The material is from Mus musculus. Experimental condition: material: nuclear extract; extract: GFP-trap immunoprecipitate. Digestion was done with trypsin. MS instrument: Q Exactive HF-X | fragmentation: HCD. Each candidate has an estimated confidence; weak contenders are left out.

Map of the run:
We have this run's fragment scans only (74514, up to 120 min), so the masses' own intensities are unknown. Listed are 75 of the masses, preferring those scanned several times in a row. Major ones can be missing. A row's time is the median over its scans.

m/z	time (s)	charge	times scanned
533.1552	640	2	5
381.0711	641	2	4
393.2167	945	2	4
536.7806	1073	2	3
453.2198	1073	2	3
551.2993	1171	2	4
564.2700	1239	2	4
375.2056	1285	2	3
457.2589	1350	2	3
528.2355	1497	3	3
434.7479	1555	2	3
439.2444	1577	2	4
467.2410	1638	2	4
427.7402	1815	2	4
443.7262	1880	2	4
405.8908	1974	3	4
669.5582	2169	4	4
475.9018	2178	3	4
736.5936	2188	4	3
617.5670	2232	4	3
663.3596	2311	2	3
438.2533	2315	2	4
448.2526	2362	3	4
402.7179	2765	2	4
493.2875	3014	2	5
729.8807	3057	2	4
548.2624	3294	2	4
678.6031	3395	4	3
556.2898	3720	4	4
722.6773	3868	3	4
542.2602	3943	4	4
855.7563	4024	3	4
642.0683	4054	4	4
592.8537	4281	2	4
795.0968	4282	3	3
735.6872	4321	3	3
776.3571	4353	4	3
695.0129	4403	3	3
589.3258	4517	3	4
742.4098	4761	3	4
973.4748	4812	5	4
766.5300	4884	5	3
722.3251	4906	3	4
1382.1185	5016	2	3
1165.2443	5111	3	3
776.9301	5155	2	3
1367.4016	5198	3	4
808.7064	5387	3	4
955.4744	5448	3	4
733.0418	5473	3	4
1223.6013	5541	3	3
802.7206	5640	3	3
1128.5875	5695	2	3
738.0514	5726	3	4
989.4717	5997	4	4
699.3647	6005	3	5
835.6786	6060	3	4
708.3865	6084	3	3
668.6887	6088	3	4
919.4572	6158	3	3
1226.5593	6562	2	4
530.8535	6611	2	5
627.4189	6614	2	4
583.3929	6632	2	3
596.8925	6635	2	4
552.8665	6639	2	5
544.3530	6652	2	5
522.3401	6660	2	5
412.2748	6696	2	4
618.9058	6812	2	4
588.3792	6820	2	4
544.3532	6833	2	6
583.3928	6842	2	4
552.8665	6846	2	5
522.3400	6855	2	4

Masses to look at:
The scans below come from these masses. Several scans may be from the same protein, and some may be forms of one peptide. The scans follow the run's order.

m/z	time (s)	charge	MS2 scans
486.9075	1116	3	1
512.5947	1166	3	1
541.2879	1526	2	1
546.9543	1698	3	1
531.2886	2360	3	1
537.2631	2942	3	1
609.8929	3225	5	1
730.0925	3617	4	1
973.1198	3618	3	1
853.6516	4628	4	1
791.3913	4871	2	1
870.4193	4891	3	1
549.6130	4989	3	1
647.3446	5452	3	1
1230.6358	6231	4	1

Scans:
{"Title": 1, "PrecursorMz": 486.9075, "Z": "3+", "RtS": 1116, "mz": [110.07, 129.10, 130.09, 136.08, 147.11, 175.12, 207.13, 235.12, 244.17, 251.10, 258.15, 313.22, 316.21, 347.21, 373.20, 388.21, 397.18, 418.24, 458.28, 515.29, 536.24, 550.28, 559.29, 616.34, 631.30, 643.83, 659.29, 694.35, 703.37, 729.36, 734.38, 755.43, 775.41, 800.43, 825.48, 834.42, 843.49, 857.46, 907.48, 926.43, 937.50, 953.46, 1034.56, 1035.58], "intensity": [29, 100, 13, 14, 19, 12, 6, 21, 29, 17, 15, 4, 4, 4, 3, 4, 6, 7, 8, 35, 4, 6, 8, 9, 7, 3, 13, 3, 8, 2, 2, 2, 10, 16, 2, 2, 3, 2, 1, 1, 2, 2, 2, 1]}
Possible identities:
1. ATDHPHPSTPATAR	99%
Source protein: Citron Rho-interacting kinase (Cit, P49025)
Labelled peaks:
110.07  immonium H
175.12  y1
258.15  y5 2+
347.21  y3
418.24  y4
515.29  y5
616.34  y6
631.30  a6
643.83  y12 2+
659.29  b6
694.35  y13 2+
703.37  y7
800.43  y8
937.50  y9

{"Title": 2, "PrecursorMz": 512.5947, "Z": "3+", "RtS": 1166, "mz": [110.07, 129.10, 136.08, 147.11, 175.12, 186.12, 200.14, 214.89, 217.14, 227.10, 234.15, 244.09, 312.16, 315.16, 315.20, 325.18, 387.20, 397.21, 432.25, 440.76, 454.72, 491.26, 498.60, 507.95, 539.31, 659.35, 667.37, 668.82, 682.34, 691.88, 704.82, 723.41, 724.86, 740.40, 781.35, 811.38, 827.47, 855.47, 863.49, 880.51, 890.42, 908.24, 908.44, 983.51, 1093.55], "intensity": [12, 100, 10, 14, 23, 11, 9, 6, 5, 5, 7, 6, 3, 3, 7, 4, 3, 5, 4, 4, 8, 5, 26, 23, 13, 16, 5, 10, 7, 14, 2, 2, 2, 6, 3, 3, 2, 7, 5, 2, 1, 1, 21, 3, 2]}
Possible identities:
1. AKDQGKPEVGEYSK	99%
Source protein: Citron Rho-interacting kinase (Cit, P49025)
Labelled peaks:
129.10  y1-H2O
136.08  immonium Y
147.11  y1
200.14  b2
234.15  y2
315.16  b3
397.21  y3
454.72  y8 2+
668.82  y12 2+
682.34  y6
811.38  y7
890.42  y8-H2O
908.44  y8
1093.55  y10

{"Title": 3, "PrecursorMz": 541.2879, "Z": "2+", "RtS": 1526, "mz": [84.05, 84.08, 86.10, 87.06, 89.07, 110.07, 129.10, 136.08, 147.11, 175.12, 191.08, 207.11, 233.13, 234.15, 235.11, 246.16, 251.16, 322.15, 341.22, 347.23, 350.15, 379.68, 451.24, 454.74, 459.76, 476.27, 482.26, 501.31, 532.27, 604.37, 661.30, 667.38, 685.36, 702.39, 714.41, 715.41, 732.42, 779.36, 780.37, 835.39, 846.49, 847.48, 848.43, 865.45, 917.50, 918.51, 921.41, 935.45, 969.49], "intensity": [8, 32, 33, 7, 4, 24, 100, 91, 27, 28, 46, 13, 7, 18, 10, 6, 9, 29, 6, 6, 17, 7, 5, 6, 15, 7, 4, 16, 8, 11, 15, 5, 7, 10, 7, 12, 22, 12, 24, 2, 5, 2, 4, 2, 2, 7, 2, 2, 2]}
Possible identities:
1. YWQKEISK	99%
Source protein: Structural maintenance of chromosomes protein 4 (Smc4, Q8CG47)
Labelled peaks:
84.05  immonium E-H2O
84.08  immonium K-NH3
86.10  immonium L/I
129.10  y1-H2O
136.08  immonium Y
147.11  y1
234.15  y2
322.15  a2
347.23  y3
350.15  b2
451.24  y7-NH3 2+
459.76  y7 2+
476.27  y4
604.37  y5
714.41  y6-H2O
715.41  y6-NH3
732.42  y6
848.43  b6
918.51  y7

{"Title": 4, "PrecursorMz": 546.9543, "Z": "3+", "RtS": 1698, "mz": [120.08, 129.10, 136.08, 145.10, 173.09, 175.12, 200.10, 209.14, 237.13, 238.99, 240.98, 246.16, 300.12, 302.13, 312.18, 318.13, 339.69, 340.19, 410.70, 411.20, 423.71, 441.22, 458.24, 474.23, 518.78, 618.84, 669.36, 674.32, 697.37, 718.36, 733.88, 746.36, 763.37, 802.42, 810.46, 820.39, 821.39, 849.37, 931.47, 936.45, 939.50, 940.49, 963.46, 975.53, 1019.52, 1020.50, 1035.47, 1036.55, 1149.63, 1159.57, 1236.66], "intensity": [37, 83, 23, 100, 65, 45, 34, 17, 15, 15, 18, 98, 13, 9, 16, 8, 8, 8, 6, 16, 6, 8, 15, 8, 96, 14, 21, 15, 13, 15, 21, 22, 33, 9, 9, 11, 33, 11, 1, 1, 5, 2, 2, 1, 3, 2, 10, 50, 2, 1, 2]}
Possible identities:
1. TAETSLPEIQKEHR	99%
Source protein: Structural maintenance of chromosomes protein 4 (Smc4, Q8CG47)
Labelled peaks:
145.10  a2
173.09  b2
175.12  y1
300.12  int(ETS-H2O)
302.13  b3
312.18  y2
318.13  int(ETS)
340.19  y5-H2O 2+
441.22  y3
518.78  y8 2+
618.84  y10 2+
669.36  y11 2+
697.37  y5
733.88  y12 2+
810.46  y6
939.50  y7
1019.52  y8-NH3
1036.55  y8
1149.63  y9
1236.66  y10

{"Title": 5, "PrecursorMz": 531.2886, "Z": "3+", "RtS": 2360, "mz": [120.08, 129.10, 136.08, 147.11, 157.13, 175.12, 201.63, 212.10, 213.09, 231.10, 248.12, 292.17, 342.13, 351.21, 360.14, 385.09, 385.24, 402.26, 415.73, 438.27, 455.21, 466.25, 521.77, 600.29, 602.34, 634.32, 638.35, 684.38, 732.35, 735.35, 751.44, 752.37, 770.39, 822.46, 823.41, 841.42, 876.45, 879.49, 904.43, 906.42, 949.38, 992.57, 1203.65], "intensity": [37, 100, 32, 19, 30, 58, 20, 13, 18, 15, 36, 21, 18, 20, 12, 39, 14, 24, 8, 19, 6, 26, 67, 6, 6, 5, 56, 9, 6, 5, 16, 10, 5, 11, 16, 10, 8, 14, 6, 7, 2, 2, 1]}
Possible identities:
1. EMKPNLGAIAEYKK	99%
Source protein: Structural maintenance of chromosomes protein 4 (Smc4, Q8CG47)
Labelled peaks:
129.10  y1-H2O
136.08  immonium Y
147.11  y1
438.27  y3
600.29  b5
602.34  y11 2+
638.35  y5
751.44  y6
752.37  b7-H2O
770.39  b7
822.46  y7
823.41  b8-H2O
841.42  b8
879.49  y8
992.57  y9
1203.65  y11

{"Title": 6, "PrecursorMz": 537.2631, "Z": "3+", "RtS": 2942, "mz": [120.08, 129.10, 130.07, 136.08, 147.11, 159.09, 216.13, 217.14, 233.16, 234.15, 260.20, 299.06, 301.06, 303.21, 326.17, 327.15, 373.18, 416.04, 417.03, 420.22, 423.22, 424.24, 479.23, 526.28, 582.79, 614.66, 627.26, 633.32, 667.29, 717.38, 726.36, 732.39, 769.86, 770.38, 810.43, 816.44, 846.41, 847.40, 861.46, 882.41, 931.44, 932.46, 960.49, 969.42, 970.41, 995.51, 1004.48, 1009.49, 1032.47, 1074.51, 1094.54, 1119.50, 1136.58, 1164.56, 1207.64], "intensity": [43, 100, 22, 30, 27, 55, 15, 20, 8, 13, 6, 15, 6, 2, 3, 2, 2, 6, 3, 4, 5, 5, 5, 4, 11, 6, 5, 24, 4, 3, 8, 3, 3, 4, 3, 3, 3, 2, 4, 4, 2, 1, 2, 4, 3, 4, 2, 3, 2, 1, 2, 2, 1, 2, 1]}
Possible identities:
1. ASWTSERPQFWSK	99%
Source protein: ETS-related transcription factor Elf-3 (Elf3, Q3UPW2)
Labelled peaks:
120.08  immonium F
129.10  y1-H2O
147.11  y1
159.09  immonium W
216.13  y2-H2O
234.15  y2
327.15  b3-H2O
373.18  int(SER)
420.22  y3
582.79  y9 2+
633.32  y10 2+
726.36  y11 2+
769.86  y12 2+

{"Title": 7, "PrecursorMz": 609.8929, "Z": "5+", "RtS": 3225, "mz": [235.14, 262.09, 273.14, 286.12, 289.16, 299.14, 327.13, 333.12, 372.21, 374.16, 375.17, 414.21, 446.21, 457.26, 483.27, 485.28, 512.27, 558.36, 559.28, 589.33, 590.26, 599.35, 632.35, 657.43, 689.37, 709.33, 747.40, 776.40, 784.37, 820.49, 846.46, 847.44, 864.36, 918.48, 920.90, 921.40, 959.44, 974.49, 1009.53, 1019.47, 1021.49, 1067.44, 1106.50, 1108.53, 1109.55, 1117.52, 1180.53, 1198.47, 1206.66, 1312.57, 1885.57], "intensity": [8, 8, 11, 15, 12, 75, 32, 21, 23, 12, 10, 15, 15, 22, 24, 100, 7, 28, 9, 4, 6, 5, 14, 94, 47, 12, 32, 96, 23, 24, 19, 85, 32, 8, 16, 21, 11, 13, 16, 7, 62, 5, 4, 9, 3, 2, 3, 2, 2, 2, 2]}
Possible identities:
1. TQYHMGYFRDSPDELPVYVGTNEAKK	90%
Source protein: Histone PARylation factor 1 (Hpf1, Q8CFE2)
Labelled peaks:
483.27  y13 3+
589.33  y5
747.40  y7
846.46  y8
864.36  b14 2+
920.90  b15 2+
921.40  b15 2+ M+1
1009.53  y9

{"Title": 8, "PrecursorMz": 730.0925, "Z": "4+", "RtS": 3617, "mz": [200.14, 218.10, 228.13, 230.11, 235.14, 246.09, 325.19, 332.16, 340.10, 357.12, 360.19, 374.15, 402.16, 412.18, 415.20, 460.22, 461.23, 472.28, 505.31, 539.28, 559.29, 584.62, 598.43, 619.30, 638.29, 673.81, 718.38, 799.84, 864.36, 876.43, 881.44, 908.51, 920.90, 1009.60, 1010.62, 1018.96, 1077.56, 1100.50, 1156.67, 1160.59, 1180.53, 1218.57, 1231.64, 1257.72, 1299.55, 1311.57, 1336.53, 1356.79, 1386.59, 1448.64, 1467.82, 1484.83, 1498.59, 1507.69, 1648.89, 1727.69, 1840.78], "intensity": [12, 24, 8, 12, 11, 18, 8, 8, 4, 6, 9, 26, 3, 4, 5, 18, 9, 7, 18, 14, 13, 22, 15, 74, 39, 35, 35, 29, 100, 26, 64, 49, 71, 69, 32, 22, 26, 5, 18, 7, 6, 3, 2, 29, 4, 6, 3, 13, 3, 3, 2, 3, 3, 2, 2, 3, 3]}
Relative to scan 7, the neutral mass is about 128.09 Da lighter. Recurring here: scan 7's b14 2+ and b15 2+. Moved by the same mass: that scan's y5 to 461.23 (y4 here), y7 to 619.30 (y6 here), y8 to 718.38 (y7 here), y9 to 881.44 (y8 here).
Possible identities:
1. TQYHMGYFRDSPDELPVYVGTNEAK	90%
Source protein: Histone PARylation factor 1 (Hpf1, Q8CFE2)
Labelled peaks:
200.14  y2-H2O
230.11  b2
360.19  int(PVY)
402.16  int(GTNE)
461.23  y4
539.28  y10 2+
619.30  y6
718.38  y7
799.84  b13 2+
864.36  b14 2+
881.44  y8
920.90  b15 2+
1018.96  b17 2+
1077.56  y10
1100.50  b18 2+
1299.55  b10
1386.59  b11
1727.69  b14
1840.78  b15

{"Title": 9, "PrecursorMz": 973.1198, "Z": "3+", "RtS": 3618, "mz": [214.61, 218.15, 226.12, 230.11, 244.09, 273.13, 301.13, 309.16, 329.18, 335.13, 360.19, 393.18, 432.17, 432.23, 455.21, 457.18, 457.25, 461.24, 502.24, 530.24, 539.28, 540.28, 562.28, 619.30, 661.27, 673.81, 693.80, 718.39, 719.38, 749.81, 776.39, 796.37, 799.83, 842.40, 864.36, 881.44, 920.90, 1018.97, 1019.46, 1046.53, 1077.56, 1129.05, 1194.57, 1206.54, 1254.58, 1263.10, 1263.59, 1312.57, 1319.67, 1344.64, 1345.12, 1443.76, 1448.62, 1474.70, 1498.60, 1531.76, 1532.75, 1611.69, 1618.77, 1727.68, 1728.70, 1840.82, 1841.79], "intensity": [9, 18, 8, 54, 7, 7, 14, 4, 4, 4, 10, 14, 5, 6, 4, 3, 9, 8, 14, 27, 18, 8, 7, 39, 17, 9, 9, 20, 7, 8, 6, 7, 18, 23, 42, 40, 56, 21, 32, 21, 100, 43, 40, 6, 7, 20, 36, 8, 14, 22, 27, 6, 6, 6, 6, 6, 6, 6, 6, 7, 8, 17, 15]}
The same neutral mass as scan 8, in a different charge state and at about the same time. Recurring here: scan 8's b15, b15 2+, b17 2+, y4, y6, y8, y10 and y10 2+.
Possible identities:
1. TQYHMGYFRDSPDELPVYVGTNEAK	99%
Source protein: Histone PARylation factor 1 (Hpf1, Q8CFE2)
Labelled peaks:
218.15  y2
230.11  b2
244.09  int(NE)
273.13  y5-NH3 2+
301.13  int(YH)
329.18  y3-H2O
360.19  int(PVY)
393.18  b3
432.17  int(YHM)
455.21  int(PDEL)
461.24  y4
502.24  a4
530.24  b4
539.28  y10 2+
562.28  y5
619.30  y6
661.27  b5
693.80  b11 2+
799.83  b13 2+
842.40  y22 3+
864.36  b14 2+
881.44  y8
920.90  b15 2+
1018.97  b17 2+
1019.46  b17 2+ M+1
1077.56  y10
1129.05  y20 2+
1194.57  y21 2+
1254.58  y22-NH3 2+
1263.10  y22 2+
1263.59  y22 2+ M+1
1319.67  y12
1344.64  y23 2+
1531.76  y14
1532.75  y14 M+1
1618.77  y15
1840.82  b15

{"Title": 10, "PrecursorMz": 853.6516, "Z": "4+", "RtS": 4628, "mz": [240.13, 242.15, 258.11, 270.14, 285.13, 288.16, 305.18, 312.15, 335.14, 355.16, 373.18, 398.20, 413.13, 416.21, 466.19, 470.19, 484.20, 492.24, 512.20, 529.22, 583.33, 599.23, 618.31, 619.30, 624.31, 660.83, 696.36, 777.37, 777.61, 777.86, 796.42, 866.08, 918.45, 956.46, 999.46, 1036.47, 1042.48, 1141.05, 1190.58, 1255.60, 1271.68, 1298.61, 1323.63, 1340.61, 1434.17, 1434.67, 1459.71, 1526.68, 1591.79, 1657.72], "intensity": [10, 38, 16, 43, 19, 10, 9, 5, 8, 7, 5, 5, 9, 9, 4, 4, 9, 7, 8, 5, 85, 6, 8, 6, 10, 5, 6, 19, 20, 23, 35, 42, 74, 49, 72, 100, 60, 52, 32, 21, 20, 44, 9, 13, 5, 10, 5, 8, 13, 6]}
Possible identities:
1. SSIQEDGVSEVSDKDEDSLASTRELIEMWR	90%
Source protein: tRNA methyltransferase 10 homolog C (Trmt10c, Q3UFY8)
Labelled peaks:
242.15  int(IQ)
258.11  int(QE)
270.14  b3-H2O
288.16  b3
398.20  b4-H2O
416.21  b4
492.24  y3
660.83  y10 2+
696.36  y11 2+
796.42  y13 2+
866.08  y22 3+
918.45  y15 2+
956.46  y25 3+
999.46  y26 3+
1141.05  y19 2+
1190.58  y20 2+
1298.61  y22 2+
1434.17  y25 2+
1434.67  y25 2+ M+1

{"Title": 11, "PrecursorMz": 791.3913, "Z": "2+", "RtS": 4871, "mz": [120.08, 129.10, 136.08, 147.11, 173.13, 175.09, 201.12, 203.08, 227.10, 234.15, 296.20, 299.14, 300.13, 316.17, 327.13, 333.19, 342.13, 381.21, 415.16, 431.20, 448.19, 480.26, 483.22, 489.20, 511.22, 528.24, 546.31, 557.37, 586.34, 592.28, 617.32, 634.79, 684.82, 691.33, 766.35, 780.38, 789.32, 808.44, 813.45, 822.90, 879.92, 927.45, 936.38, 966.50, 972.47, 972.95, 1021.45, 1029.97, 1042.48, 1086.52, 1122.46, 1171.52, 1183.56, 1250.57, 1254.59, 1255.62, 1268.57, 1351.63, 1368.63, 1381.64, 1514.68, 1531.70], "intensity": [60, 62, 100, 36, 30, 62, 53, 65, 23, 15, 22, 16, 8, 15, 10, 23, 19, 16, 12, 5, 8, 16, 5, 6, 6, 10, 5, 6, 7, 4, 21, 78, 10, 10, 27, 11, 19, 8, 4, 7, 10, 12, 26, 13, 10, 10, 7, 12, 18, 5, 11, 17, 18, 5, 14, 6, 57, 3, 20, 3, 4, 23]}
Possible identities:
1. LSLPEDFYHFWK	99%
Source protein: Histone PARylation factor 1 (Hpf1, Q8CFE2)
Labelled peaks:
120.08  immonium F
129.10  y1-H2O
136.08  immonium Y
147.11  y1
173.13  a2
201.12  b2
227.10  int(PE)
296.20  b3-H2O
316.17  y2-NH3
333.19  y2
342.13  int(PED)
480.26  y3
489.20  int(PEDF)
617.32  y4
634.79  y9 2+
691.33  y10 2+
780.38  y5
789.32  int(PEDFYH)
927.45  y6
1042.48  y7
1171.52  y8
1250.57  y9-H2O
1268.57  y9

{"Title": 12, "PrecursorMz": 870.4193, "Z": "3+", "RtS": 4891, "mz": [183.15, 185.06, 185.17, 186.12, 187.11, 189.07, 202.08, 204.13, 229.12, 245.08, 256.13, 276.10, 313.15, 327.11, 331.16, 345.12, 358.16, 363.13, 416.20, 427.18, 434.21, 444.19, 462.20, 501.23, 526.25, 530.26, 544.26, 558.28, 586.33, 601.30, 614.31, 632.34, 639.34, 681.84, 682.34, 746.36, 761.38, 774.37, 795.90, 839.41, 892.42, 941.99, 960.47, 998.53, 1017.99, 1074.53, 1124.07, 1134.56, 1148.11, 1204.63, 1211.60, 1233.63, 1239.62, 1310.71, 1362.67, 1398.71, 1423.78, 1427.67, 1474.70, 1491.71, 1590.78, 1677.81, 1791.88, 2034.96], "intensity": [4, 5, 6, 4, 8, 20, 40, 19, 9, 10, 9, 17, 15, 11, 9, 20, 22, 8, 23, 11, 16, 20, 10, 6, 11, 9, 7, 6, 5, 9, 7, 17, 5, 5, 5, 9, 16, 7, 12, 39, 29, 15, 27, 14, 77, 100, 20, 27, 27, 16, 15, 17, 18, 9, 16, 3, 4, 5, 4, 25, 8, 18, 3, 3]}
Possible identities:
1. MGSSVIDEISVEEVNKMESQLER	99%
Source protein: Structural maintenance of chromosomes protein 4 (Smc4, Q8CG47)
Labelled peaks:
187.11  int(SV)
189.07  b2
229.12  int(ID)
245.08  int(DE)
276.10  b3
331.16  int(GSSV)
345.12  b4-H2O
358.16  int(IDE)
363.13  b4
434.21  a5
444.19  b5-H2O
462.20  b5
632.34  y5
681.84  y11 2+
746.36  y12 2+
761.38  y6
795.90  y13 2+
839.41  y14 2+
892.42  y7
960.47  y16 2+
1017.99  y17 2+
1074.53  y18 2+
1124.07  y19 2+
1134.56  y9
1233.63  y10
1239.62  y22 2+
1362.67  y11
1474.70  y12-NH3
1491.71  y12
1590.78  y13
1677.81  y14
2034.96  y17

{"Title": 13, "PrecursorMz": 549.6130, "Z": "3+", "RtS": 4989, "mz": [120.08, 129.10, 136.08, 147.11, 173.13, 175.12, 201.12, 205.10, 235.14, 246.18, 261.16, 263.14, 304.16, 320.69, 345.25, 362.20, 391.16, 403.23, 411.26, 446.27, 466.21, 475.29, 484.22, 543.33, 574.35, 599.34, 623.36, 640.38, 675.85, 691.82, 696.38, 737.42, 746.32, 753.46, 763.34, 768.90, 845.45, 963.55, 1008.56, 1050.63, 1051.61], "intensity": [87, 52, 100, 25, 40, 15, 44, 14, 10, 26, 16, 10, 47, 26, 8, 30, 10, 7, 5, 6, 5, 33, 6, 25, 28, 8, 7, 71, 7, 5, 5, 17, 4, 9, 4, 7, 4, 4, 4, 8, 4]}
Possible identities:
1. LNEFMAGFYVITNK	99%
Source protein: Structural maintenance of chromosomes protein 4 (Smc4, Q8CG47)
Labelled peaks:
120.08  immonium F
129.10  y1-H2O
136.08  immonium Y
147.11  y1
205.10  int(GF)
235.14  int(YV-CO)
261.16  y2
263.14  int(YV)
362.20  y3
391.16  int(NEF)
475.29  y4
574.35  y5
737.42  y6
746.32  b7-NH3
763.34  b7

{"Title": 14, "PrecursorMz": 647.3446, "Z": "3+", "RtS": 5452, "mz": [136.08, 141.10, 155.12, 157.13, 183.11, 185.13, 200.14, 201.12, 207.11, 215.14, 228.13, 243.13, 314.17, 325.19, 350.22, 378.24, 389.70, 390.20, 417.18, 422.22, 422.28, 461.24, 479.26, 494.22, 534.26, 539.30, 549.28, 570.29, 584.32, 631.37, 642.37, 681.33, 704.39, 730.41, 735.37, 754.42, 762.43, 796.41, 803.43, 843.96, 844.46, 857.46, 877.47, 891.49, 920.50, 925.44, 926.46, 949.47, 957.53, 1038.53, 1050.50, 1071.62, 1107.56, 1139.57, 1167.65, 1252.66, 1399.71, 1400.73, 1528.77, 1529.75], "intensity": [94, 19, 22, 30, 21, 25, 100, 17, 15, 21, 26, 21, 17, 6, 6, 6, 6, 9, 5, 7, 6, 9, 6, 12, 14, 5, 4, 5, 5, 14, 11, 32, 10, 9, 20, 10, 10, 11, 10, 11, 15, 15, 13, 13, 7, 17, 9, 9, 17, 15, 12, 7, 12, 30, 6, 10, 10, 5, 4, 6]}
Possible identities:
1. NIAIEFLTLENEMFKK	99%
Source protein: Structural maintenance of chromosomes protein 4 (Smc4, Q8CG47)
Labelled peaks:
200.14  a2
228.13  b2
314.17  int(AIE)
389.70  y6-H2O 2+
390.20  int(IEF)
422.28  y3
461.24  int(AIEF)
570.29  y9 2+
796.41  y6
925.44  y7
1038.53  y8
1139.57  y9
1252.66  y10
1399.71  y11
1528.77  y12

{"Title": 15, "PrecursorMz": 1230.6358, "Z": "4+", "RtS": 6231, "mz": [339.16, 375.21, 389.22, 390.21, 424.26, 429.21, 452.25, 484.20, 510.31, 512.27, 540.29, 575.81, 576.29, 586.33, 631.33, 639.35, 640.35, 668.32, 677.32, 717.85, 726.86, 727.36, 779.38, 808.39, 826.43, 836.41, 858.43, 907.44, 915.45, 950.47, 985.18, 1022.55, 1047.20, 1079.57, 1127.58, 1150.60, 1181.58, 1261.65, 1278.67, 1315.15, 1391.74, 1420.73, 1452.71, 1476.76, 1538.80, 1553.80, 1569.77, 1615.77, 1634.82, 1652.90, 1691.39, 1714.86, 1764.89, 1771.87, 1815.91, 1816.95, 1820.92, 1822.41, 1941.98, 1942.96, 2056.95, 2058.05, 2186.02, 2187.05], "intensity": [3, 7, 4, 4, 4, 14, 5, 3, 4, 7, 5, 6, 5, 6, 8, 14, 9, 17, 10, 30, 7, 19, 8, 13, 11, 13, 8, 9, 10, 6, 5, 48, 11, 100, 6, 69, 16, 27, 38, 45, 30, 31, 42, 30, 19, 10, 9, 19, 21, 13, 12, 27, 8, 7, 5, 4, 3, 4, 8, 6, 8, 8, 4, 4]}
Possible identities: unassigned

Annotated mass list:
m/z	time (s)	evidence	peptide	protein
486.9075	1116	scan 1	ATDHPHPSTPATAR	Cit
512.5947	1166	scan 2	AKDQGKPEVGEYSK	Cit
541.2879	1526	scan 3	YWQKEISK	Smc4
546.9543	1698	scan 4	TAETSLPEIQKEHR	Smc4
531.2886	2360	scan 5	EMKPNLGAIAEYKK	Smc4
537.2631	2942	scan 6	ASWTSERPQFWSK	Elf3
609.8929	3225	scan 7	TQYHMGYFRDSPDELPVYVGTNEAKK	Hpf1
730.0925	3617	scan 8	TQYHMGYFRDSPDELPVYVGTNEAK	Hpf1
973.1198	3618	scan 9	TQYHMGYFRDSPDELPVYVGTNEAK	Hpf1
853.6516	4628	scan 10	SSIQEDGVSEVSDKDEDSLASTRELIEMWR	Trmt10c
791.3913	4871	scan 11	LSLPEDFYHFWK	Hpf1
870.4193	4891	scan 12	MGSSVIDEISVEEVNKMESQLER	Smc4
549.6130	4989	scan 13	LNEFMAGFYVITNK	Smc4
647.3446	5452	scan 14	NIAIEFLTLENEMFKK	Smc4
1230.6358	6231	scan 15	no label	-

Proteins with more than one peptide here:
- Scans 1 and 2: 2 peptides of Citron Rho-interacting kinase (Cit, P49025). These scans cover residues 612-625 and 1324-1337 of its 2055 residues.
- Scans 3, 4, 5, 12, 13 and 14: 6 peptides of Structural maintenance of chromosomes protein 4 (Smc4, Q8CG47). These scans cover residues 301-316, 761-783, 976-989, 1032-1039, 1083-1096 and 1130-1143 of its 1286 residues.
- Scans 7, 8, 9 and 11: 3 peptides of Histone PARylation factor 1 (Hpf1, Q8CFE2). These scans cover residues 47-58 and 125-150 of its 346 residues.